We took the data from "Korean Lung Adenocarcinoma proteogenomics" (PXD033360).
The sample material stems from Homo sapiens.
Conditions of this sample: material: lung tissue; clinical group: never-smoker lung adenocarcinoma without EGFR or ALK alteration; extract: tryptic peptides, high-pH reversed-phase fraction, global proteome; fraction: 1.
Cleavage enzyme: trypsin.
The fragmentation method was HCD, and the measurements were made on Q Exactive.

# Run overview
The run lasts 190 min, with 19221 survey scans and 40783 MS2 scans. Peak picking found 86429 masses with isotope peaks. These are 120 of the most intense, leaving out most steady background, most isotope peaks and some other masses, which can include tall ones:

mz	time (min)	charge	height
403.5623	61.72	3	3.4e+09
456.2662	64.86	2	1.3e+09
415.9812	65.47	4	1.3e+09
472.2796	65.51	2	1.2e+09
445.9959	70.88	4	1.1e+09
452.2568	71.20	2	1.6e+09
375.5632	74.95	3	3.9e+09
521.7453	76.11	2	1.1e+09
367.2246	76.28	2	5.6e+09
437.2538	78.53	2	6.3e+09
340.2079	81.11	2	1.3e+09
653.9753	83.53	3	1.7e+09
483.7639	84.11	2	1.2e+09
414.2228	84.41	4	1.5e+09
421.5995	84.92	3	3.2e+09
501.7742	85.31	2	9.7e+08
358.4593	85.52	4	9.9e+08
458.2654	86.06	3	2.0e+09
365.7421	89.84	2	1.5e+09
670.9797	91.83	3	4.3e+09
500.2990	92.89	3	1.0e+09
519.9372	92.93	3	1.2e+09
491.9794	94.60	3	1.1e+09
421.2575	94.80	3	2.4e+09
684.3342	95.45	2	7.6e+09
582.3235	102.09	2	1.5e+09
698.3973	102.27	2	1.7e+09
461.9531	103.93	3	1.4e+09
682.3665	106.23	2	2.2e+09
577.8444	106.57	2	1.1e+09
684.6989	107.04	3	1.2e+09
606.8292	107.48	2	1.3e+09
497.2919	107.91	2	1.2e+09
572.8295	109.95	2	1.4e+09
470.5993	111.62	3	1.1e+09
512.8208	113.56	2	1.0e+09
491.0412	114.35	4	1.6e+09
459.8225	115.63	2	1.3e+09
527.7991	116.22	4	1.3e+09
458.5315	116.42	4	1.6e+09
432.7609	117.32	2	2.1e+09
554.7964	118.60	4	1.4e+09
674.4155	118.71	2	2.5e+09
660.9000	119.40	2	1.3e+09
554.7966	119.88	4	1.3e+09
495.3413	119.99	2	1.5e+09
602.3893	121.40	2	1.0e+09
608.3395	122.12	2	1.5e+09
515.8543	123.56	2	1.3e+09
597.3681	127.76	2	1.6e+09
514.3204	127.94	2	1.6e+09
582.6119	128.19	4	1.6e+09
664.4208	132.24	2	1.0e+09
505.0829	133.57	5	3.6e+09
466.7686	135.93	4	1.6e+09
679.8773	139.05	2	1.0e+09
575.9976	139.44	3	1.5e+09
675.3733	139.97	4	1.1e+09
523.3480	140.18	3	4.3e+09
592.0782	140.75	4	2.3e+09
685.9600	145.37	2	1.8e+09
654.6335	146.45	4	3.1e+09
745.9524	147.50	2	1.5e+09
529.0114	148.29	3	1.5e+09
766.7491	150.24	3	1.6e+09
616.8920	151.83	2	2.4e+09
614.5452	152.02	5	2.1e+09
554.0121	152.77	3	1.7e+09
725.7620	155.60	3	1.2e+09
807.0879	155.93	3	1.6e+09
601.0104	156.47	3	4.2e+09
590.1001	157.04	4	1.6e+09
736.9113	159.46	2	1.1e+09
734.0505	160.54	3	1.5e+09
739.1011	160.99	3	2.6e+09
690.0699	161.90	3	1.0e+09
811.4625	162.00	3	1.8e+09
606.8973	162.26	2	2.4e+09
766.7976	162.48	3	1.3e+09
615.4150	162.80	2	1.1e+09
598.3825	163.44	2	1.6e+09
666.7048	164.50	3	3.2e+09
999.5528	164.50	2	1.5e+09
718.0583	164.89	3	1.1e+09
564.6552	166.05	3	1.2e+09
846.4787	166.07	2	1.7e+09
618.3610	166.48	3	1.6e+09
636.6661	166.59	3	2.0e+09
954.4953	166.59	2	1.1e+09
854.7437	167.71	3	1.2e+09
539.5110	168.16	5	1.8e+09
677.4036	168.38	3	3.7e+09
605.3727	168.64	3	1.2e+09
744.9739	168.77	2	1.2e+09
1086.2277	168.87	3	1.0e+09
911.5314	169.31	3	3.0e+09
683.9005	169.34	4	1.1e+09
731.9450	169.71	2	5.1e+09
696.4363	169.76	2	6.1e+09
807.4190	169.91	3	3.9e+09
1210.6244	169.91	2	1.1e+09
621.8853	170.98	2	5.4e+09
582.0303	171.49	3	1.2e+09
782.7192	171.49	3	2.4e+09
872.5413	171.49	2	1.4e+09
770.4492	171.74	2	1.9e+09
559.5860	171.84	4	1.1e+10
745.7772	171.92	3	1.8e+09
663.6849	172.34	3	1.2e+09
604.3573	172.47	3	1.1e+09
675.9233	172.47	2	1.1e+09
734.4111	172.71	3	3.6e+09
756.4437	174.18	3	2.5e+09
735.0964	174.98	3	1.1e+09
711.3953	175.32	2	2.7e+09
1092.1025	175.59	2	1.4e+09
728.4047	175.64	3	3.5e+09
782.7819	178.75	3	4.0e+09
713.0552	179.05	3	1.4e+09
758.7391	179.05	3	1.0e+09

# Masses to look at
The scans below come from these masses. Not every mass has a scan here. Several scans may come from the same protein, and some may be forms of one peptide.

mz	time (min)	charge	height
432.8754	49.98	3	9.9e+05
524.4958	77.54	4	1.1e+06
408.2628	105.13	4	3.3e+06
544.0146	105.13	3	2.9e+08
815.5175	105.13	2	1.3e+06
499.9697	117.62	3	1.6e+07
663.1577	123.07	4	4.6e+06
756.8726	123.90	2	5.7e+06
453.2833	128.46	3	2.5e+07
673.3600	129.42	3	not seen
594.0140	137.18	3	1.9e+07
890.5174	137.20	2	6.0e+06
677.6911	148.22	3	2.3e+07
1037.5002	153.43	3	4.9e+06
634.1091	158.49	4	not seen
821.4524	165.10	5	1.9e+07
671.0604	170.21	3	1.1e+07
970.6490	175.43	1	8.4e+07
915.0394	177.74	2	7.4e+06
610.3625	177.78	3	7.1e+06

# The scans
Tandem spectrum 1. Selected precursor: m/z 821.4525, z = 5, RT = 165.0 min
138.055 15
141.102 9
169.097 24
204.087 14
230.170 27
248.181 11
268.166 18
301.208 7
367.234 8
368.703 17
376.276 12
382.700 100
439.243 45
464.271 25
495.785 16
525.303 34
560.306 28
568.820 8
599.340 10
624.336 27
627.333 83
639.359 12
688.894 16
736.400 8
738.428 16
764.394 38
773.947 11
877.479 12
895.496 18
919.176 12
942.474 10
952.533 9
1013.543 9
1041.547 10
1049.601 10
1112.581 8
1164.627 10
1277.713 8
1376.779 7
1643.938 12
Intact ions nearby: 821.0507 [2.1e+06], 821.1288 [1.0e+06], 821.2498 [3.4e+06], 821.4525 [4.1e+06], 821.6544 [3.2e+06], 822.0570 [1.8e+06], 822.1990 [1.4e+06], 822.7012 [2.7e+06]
Fragment matches: [(376.276, "y1 +K(+229.16)"), (1049.601, "y7"), (525.303, "y7^2+"), (1164.627, "y8 +D"), (1277.713, "y9 +I"), (639.359, "y9^2+"), (1376.779, "y10 +V"), (688.894, "y10^2+"), (738.428, "y11^2+ +V"), (773.947, "y12^2+ +A"), (1643.938, "y13 +P"), (895.496, "y21^3+"), (919.176, "y22^3+ +A"), (301.208, "b1 +(+229.16)-A"), (464.271, "b2 +Y"), (627.333, "b3 +Y"), (764.394, "b4 +H"), (382.700, "b4^2+"), (877.479, "b5 +L"), (439.243, "b5^2+"), (495.785, "b6^2+ +L"), (560.306, "b7^2+ +E"), (624.336, "b8^2+ +Q"), (599.340, "a3"), (736.400, "a4"), (141.102, "internal AP-28"), (169.097, "internal AP"), (268.166, "internal VAP"), (367.234, "internal VPAV"), (230.170, "tag ion")]
Hits:
* (+229.16)-AYYHLLEQVAPK(+229.16)GDEEGVPAVVIDMSGLREK(+229.16) with an M+2 precursor - very high

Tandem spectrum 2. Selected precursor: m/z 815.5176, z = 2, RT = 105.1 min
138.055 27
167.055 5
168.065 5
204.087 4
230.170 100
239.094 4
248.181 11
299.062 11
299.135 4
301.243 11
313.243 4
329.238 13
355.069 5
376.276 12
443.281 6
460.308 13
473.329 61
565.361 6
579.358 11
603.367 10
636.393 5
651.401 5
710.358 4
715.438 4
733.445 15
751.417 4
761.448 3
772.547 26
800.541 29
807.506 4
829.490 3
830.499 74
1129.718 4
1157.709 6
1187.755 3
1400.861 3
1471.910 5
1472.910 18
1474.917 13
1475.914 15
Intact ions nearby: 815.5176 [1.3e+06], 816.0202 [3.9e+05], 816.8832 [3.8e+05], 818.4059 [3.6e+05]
Fragment matches: [(376.276, "y1 +K(+229.16)"), (473.329, "y2 +P"), (636.393, "y3 +Y"), (733.445, "y4 +P"), (830.499, "y5 +P"), (1187.755, "y6 +K(+229.16)"), (651.401, "y7^2+ +N"), (329.238, "b1 +(+229.16)-V"), (443.281, "b2 +N"), (800.541, "b3 +K(+229.16)"), (1157.709, "b6 +PPY"), (579.358, "b6^2+"), (715.438, "y4-18"), (301.243, "a1"), (772.547, "a3"), (1129.718, "a6"), (230.170, "tag ion")]
Hits:
* (+229.16)-VNK(+229.16)PPYPK(+229.16) - very high

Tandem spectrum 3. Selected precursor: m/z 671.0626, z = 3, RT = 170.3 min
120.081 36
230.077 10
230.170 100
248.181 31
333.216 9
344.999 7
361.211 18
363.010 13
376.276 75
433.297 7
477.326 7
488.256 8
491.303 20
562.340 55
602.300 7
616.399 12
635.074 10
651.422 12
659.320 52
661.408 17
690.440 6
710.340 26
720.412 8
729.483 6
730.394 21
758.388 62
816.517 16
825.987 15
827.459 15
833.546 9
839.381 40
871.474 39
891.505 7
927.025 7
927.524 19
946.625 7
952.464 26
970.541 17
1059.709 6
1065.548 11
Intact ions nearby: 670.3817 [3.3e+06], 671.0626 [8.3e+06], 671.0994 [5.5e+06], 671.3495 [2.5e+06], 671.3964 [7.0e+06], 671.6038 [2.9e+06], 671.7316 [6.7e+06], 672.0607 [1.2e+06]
Fragment matches: [(376.276, "y1 +K(+229.16)"), (833.546, "y5"), (946.625, "y6 +L"), (1059.709, "y7 +L"), (651.422, "y9^2+ +EI"), (825.987, "y12^2+ +FSD"), (361.211, "b1 +(+229.16)-M"), (710.340, "b4 +FSD"), (839.381, "b5 +E"), (952.464, "b6 +I"), (1065.548, "b7 +L"), (616.399, "y3-17"), (729.483, "y4-17"), (816.517, "y5-17"), (333.216, "a1"), (120.081, "imm. F"), (230.170, "tag ion")]
Hits:
* (+229.16)-MFSDEILLSLTRK(+229.16) - very high
Likely also present: (+229.16)-EENGVLVLNDANFDNFVADK(+229.16), charge 4, m/z 671.10; its peaks: b2 488.256, y2 491.303, y3 562.340, b3 602.300, b4 659.320, y4 661.408, b5 758.388, b6 871.474, b7 970.541

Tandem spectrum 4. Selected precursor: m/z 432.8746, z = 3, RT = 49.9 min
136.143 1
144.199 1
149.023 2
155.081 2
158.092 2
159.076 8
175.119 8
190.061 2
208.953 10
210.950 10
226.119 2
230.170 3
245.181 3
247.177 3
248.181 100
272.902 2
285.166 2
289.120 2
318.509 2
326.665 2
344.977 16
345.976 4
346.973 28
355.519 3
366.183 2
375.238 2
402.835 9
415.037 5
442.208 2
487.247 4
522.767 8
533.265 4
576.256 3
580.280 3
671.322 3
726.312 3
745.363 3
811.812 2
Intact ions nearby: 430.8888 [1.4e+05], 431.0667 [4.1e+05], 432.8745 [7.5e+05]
Fragment matches: none made
Hits: no peptide assigned

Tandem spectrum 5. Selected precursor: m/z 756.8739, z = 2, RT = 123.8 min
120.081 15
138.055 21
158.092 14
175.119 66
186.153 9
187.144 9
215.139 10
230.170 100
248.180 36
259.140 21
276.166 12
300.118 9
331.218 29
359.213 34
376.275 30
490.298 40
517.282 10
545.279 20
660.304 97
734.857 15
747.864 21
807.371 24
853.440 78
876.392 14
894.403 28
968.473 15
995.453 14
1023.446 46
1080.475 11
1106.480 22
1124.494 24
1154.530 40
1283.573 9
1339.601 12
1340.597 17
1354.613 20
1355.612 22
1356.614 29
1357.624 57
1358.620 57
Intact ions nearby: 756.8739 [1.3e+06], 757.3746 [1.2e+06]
Fragment matches: [(175.119, "y1 +R"), (276.166, "y2 +T"), (490.298, "y4 +TL"), (853.440, "y7 +FSE"), (968.473, "y8 +D"), (1154.530, "y10 +GE"), (359.213, "b1 +(+229.16)-E"), (545.279, "b3 +GE"), (660.304, "b4 +D"), (807.371, "b5 +F"), (894.403, "b6 +S"), (1023.446, "b7 +E"), (1124.494, "b8 +T"), (158.092, "y1-17"), (259.140, "y2-17"), (1080.475, "y9-17"), (876.392, "b6-18"), (1106.480, "b8-18"), (331.218, "a1"), (517.282, "a3"), (995.453, "a7"), (747.864, "precursor-18^2+"), (187.144, "internal TL-28"), (215.139, "internal TL"), (120.081, "imm. F"), (230.170, "tag ion")]
Hits:
* (+229.16)-EGEDFSETLTR - very high

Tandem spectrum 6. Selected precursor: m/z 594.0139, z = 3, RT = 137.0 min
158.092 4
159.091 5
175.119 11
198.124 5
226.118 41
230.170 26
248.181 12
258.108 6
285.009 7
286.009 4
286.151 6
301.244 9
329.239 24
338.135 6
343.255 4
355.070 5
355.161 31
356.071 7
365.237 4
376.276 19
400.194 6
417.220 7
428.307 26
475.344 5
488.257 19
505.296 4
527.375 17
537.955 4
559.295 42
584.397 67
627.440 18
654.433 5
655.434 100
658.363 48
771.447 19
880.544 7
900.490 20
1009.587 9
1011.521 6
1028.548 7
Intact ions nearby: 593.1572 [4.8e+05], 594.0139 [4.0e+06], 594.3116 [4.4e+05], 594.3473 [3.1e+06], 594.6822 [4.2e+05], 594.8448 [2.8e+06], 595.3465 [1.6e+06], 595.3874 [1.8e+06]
Fragment matches: [(175.119, "y1 +R"), (417.220, "y3 +NQ"), (488.257, "y4 +A"), (559.295, "y5 +A"), (658.363, "y6 +V"), (771.447, "y7 +I"), (900.490, "y8 +E"), (1028.548, "y9 +Q"), (329.239, "b1 +(+229.16)-V"), (428.307, "b2 +V"), (527.375, "b3 +V"), (584.397, "b4 +G"), (655.434, "b5 +A"), (880.544, "b7 +PQ"), (1009.587, "b8 +E"), (158.092, "y1-17"), (286.151, "y2-17"), (400.194, "y3-17"), (1011.521, "y9-17"), (301.244, "a1"), (627.440, "a5"), (198.124, "internal PQ-28"), (226.118, "internal PQ"), (258.108, "internal QE"), (355.161, "internal PQE"), (230.170, "tag ion")]
Hits:
* (+229.16)-VVVGAPQEIVAANQR - very high

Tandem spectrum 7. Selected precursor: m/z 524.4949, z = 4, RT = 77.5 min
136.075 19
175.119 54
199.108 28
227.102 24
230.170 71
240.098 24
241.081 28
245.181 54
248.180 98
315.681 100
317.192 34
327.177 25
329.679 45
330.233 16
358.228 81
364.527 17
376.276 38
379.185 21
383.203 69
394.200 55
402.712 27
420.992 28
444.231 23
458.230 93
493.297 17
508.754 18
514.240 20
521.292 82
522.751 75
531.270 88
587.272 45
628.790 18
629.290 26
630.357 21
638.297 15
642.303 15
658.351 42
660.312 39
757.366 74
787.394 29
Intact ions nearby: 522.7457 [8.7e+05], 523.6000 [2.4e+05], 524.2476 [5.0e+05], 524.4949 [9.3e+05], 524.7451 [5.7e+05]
Fragment matches: [(175.119, "y1 +R"), (317.192, "y3 +AA"), (358.228, "b1 +(+229.16)-Q"), (521.292, "b2 +Y"), (658.351, "b3 +H"), (329.679, "b3^2+"), (787.394, "b4 +E"), (394.200, "b4^2+"), (458.230, "b5^2+ +Q"), (522.751, "b6^2+ +E"), (587.272, "b7^2+ +E"), (531.270, "y5-64"), (660.312, "y6-64"), (757.366, "y7-64"), (514.240, "b6-17^2+"), (628.790, "b8-18^2+"), (330.233, "a1"), (493.297, "a2"), (630.357, "a3"), (199.108, "internal TP"), (227.102, "internal PE"), (136.075, "imm. Y"), (230.170, "tag ion"), (629.290, "b8-18^2+ iso1")]
Hits:
* (+229.16)-QYHEQEETPEM(+15.99)MAAR - low
* (+229.16)-QYHEQEETPEMM(+15.99)AAR - low
Localization is not certain.

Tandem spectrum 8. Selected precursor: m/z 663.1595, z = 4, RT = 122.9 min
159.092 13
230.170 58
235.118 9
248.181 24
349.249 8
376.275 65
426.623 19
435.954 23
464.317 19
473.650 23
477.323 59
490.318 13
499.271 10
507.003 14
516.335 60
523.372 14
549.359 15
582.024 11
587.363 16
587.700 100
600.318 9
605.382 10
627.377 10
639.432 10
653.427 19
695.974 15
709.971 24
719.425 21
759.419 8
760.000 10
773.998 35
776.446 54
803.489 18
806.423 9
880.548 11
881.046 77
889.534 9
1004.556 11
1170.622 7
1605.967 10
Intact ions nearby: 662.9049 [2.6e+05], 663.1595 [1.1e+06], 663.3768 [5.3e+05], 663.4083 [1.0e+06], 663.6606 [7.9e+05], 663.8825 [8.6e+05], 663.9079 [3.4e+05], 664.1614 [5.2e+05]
Fragment matches: [(376.275, "y1 +K(+229.16)"), (477.323, "y2 +T"), (605.382, "y3 +Q"), (719.425, "y5 +GG"), (776.446, "y6 +G"), (889.534, "y7 +I"), (1004.556, "y8 +D"), (523.372, "b3^2+ +(+229.16)-K(+229.16)TK(+229.16)"), (349.249, "b3^3+"), (653.427, "b5^2+ +PY"), (435.954, "b5^3+"), (709.971, "b6^2+ +I"), (473.650, "b6^3+"), (773.998, "b7^2+ +Q"), (516.335, "b7^3+"), (549.359, "b8^3+ +V"), (881.046, "b9^2+ +D"), (587.700, "b9^3+"), (759.419, "y6-17"), (230.170, "tag ion")]
Hits:
* (+229.16)-K(+229.16)TK(+229.16)PYIQVDIGGGQTK(+229.16) - very high

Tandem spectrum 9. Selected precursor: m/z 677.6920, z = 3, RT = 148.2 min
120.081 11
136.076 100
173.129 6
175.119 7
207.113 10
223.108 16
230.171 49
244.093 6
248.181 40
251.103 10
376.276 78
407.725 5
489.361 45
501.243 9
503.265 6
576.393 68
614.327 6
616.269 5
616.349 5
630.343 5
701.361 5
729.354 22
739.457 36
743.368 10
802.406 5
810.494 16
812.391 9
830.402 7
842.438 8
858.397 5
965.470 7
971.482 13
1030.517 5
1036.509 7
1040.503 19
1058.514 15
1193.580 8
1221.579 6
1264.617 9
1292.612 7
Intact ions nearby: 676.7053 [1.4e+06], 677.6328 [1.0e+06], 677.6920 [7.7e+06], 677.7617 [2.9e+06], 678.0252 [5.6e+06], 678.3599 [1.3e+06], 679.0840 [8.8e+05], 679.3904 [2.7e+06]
Fragment matches: [(376.276, "y1 +K(+229.16)"), (489.361, "y2 +L"), (576.393, "y3 +S"), (739.457, "y4 +Y"), (810.494, "y5 +A"), (729.354, "b6"), (842.438, "b7 +L"), (971.482, "b8 +E"), (1058.514, "b9 +S"), (1221.579, "b10 +Y"), (1292.612, "b11 +A"), (1040.503, "b9-18"), (701.361, "a6"), (1030.517, "a9"), (1193.580, "a10"), (1264.617, "a11"), (223.108, "internal SY-28"), (244.093, "internal NE"), (251.103, "internal SY"), (501.243, "internal TRNE"), (136.076, "imm. Y"), (230.171, "tag ion")]
Hits:
* IDTRNELESYAYSLK(+229.16) - very high

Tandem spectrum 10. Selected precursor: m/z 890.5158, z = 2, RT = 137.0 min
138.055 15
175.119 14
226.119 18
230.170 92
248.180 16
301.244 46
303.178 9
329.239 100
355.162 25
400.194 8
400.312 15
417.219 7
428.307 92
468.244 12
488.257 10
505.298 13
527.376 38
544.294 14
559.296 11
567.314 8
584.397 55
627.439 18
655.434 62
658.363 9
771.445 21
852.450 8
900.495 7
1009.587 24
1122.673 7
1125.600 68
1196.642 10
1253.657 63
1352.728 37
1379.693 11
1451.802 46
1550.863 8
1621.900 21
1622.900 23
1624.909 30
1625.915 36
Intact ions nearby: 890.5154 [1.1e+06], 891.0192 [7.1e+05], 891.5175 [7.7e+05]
The same neutral mass as scan 6, in a different charge state and at about the same time. Recurring here: that scan's b8, y1, y3, y4, y5, y6, y7 and y8.
Fragment matches: [(175.119, "y1 +R"), (303.178, "y2 +Q"), (417.219, "y3 +N"), (488.257, "y4 +A"), (559.296, "y5 +A"), (658.363, "y6 +V"), (771.445, "y7 +I"), (900.495, "y8 +E"), (1125.600, "y10 +PQ"), (1196.642, "y11 +A"), (1253.657, "y12 +G"), (1352.728, "y13 +V"), (1451.802, "y14 +V"), (329.239, "b1 +(+229.16)-V"), (428.307, "b2 +V"), (527.376, "b3 +V"), (584.397, "b4 +G"), (655.434, "b5 +A"), (1009.587, "b8 +PQE"), (1122.673, "b9 +I"), (400.194, "y3-17"), (301.244, "a1"), (400.312, "a2"), (627.439, "a5"), (226.119, "internal PQ"), (355.162, "internal PQE"), (468.244, "internal PQEI"), (567.314, "internal PQEIV"), (230.170, "tag ion")]
Hits:
* (+229.16)-VVVGAPQEIVAANQR - very high

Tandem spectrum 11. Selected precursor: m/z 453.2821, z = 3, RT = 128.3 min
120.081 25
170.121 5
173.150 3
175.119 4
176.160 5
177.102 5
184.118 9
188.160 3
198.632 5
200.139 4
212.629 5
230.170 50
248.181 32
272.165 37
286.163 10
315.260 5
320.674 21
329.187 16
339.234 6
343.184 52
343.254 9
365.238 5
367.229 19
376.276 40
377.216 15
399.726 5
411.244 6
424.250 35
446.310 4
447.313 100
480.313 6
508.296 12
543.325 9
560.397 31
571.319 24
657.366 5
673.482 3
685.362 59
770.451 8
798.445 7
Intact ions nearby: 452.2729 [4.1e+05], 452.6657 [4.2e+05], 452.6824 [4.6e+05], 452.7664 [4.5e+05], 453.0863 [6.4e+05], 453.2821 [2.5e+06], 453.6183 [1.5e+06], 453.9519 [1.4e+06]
Fragment matches: [(376.276, "y1 +K(+229.16)"), (447.313, "y2 +A"), (560.397, "y3 +L"), (673.482, "y4 +L"), (367.229, "b1 +(+229.16)-H"), (184.118, "b1^2+"), (424.250, "b2 +G"), (212.629, "b2^2+"), (571.319, "b3 +F"), (286.163, "b3^2+"), (685.362, "b4 +N"), (343.184, "b4^2+"), (798.445, "b5 +L"), (399.726, "b5^2+"), (339.234, "a1"), (543.325, "a3"), (657.366, "a4"), (770.451, "a5"), (120.081, "imm. F"), (230.170, "tag ion")]
Hits:
* (+229.16)-HGFNLLAK(+229.16) - very high

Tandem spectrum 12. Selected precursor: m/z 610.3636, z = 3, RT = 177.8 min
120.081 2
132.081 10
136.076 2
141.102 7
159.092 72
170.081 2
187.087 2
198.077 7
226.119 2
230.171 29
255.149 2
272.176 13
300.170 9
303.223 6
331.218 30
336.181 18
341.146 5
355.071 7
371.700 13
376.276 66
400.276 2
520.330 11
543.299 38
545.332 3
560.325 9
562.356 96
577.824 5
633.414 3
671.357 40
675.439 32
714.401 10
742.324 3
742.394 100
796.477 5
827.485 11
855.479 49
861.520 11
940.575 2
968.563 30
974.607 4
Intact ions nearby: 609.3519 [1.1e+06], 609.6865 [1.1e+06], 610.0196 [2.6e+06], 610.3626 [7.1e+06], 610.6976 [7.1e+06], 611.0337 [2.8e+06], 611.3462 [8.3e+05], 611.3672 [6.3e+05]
Fragment matches: [(376.276, "y1 +K(+229.16)"), (562.356, "y2 +W"), (675.439, "y3 +L"), (861.520, "y4 +W"), (974.607, "y5 +L"), (331.218, "b1 +(+229.16)-T"), (543.299, "b3 +PD"), (671.357, "b4 +Q"), (742.394, "b5 +A"), (855.479, "b6 +I"), (968.563, "b7 +L"), (545.332, "y2-17"), (303.223, "a1"), (400.276, "a2"), (714.401, "a5"), (827.485, "a6"), (272.176, "internal LW-28"), (300.170, "internal LW"), (341.146, "internal PDQ"), (159.092, "imm. W"), (230.171, "tag ion")]
Hits:
* (+229.16)-TPDQAILWLWK(+229.16) - very high

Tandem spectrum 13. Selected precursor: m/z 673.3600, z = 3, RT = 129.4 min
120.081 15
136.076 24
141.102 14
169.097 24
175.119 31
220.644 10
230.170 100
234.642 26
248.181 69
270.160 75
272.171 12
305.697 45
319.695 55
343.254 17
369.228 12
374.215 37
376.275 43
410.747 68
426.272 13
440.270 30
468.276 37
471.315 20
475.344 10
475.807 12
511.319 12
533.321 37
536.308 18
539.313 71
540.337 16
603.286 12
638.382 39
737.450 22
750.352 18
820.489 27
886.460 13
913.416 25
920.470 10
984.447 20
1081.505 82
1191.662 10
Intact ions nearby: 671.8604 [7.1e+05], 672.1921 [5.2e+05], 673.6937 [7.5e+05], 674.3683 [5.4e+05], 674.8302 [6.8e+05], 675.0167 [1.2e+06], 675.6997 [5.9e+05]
Fragment matches: [(175.119, "y1 +R"), (374.215, "y3 +AQ"), (603.286, "y5 +ND"), (750.352, "y6 +F"), (913.416, "y7 +Y"), (984.447, "y8 +A"), (1081.505, "y9 +P"), (468.276, "b2 +(+229.16)-TH"), (234.642, "b2^2+"), (539.313, "b3 +A"), (270.160, "b3^2+"), (638.382, "b4 +V"), (319.695, "b4^2+"), (737.450, "b5 +V"), (369.228, "b5^2+"), (820.489, "b6-18"), (410.747, "b6-18^2+"), (511.319, "a3"), (141.102, "internal PA-28"), (169.097, "internal PA"), (120.081, "imm. F"), (136.076, "imm. Y"), (230.170, "tag ion")]
Hits:
* (+229.16)-THAVVTVPAYFNDAQR - very high

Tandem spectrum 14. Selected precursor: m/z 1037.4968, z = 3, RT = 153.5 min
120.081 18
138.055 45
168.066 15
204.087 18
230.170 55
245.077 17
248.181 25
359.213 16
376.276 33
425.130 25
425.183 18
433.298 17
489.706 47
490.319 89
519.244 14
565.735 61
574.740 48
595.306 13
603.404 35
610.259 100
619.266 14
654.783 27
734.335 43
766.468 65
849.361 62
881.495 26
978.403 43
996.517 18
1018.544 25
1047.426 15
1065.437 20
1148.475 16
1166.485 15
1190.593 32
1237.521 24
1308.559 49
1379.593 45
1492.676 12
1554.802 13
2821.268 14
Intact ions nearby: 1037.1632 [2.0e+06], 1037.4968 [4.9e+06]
Fragment matches: [(376.276, "y1 +K(+229.16)"), (433.298, "y2 +G"), (490.319, "y3 +G"), (603.404, "y4 +L"), (766.468, "y5 +Y"), (881.495, "y6 +D"), (996.517, "y7 +D"), (359.213, "b1 +(+229.16)-E"), (519.244, "b2 +C(+57.02)"), (734.335, "b4 +SQ"), (849.361, "b5 +D"), (978.403, "b6 +E"), (1065.437, "b7 +S"), (1166.485, "b8 +T"), (1237.521, "b9 +A"), (1308.559, "b10 +A"), (1379.593, "b11 +A"), (1492.676, "b12 +I"), (1554.802, "y12-64"), (1047.426, "b7-18"), (1148.475, "b8-18"), (245.077, "internal DE"), (120.081, "imm. F"), (230.170, "tag ion")]
Hits:
* (+229.16)-EC(+57.02)SQDESTAAAIFTVQM(+15.99)DDYLGGK(+229.16) - very high

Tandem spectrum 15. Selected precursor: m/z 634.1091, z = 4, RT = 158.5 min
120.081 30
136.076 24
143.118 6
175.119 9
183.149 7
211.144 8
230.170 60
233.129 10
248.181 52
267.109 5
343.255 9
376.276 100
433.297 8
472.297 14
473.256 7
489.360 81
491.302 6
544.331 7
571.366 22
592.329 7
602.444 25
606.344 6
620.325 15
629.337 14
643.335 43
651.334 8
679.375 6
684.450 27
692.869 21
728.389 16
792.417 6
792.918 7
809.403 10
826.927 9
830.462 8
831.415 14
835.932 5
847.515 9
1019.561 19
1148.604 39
Fragment matches: [(376.276, "y1 +K(+229.16)"), (489.360, "y2 +L"), (602.444, "y3 +I"), (343.255, "b1 +(+229.16)-I"), (472.297, "b2 +E"), (571.366, "b3 +V"), (684.450, "b4 +L"), (847.515, "b5 +Y"), (1019.561, "b7 +GD"), (1148.604, "b8 +E"), (643.335, "b9^2+ +H"), (692.869, "b10^2+ +V"), (728.389, "b11^2+ +A"), (792.417, "b12^2+ +Q"), (835.932, "b13^2+ +S"), (826.927, "b13-18^2+"), (267.109, "internal EH"), (136.076, "imm. Y"), (230.170, "tag ion"), (792.918, "b12^2+ iso1")]
Hits:
* (+229.16)-IEVLYGDEHVAQSPYILK(+229.16) with an M+1 precursor - very high

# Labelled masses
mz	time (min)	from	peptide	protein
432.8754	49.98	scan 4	unlabelled	-
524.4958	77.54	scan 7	(+229.16)-QYHEQEETPEM(+15.99)MAAR (site uncertain)	EPS8
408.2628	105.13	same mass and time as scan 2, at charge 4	(+229.16)-VNK(+229.16)PPYPK(+229.16)	LCP1 (or a close relative)
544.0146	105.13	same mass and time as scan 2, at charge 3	(+229.16)-VNK(+229.16)PPYPK(+229.16)	LCP1 (or a close relative)
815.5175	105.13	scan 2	(+229.16)-VNK(+229.16)PPYPK(+229.16)	LCP1 (or a close relative)
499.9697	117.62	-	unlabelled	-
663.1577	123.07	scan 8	(+229.16)-K(+229.16)TK(+229.16)PYIQVDIGGGQTK(+229.16)	HSPA5
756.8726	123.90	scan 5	(+229.16)-EGEDFSETLTR	HSPA5
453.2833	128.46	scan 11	(+229.16)-HGFNLLAK(+229.16)	EPS8
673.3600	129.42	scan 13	(+229.16)-THAVVTVPAYFNDAQR	HSPA5
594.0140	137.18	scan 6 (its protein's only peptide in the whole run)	(+229.16)-VVVGAPQEIVAANQR	ITGAM (rests on one peptide)
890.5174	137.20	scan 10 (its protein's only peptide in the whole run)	(+229.16)-VVVGAPQEIVAANQR	ITGAM (rests on one peptide)
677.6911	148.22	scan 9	IDTRNELESYAYSLK(+229.16)	HSPA5
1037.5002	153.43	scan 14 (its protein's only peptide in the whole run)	(+229.16)-EC(+57.02)SQDESTAAAIFTVQM(+15.99)DDYLGGK(+229.16)	SCIN (rests on one peptide)
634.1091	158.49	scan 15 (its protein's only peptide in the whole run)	(+229.16)-IEVLYGDEHVAQSPYILK(+229.16) with an M+1 precursor	POGLUT3 (rests on one peptide)
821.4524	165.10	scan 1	(+229.16)-AYYHLLEQVAPK(+229.16)GDEEGVPAVVIDMSGLREK(+229.16) with an M+2 precursor	LCP1
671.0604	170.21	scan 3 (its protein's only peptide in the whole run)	(+229.16)-MFSDEILLSLTRK(+229.16)	POGLUT3 (rests on one peptide)
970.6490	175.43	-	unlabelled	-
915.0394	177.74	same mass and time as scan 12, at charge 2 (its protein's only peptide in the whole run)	(+229.16)-TPDQAILWLWK(+229.16)	QSOX2 (rests on one peptide)
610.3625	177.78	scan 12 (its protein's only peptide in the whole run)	(+229.16)-TPDQAILWLWK(+229.16)	QSOX2 (rests on one peptide)

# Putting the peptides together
- Scans 1 and 2: 2 peptides of Plastin-2 (LCP1, P13796). These scans cover residues 298-328 and 442-449 of its 627 residues. 1 of the peptides could also come from a close relative.
- Scans 3 and 15: 2 peptides of Protein O-glucosyltransferase 3 (POGLUT3, Q7Z4H8). These scans cover residues 116-133 and 216-228 of its 507 residues.
- Scans 5, 8, 9 and 13: 4 peptides of Endoplasmic reticulum chaperone BiP (HSPA5, P11021). These scans cover residues 123-138, 166-181, 314-324 and 559-573 of its 654 residues.
- Scans 7 and 11: 2 peptides of Epidermal growth factor receptor kinase substrate 8 (EPS8, Q12929). These scans cover residues 251-265 and 337-344 of its 822 residues.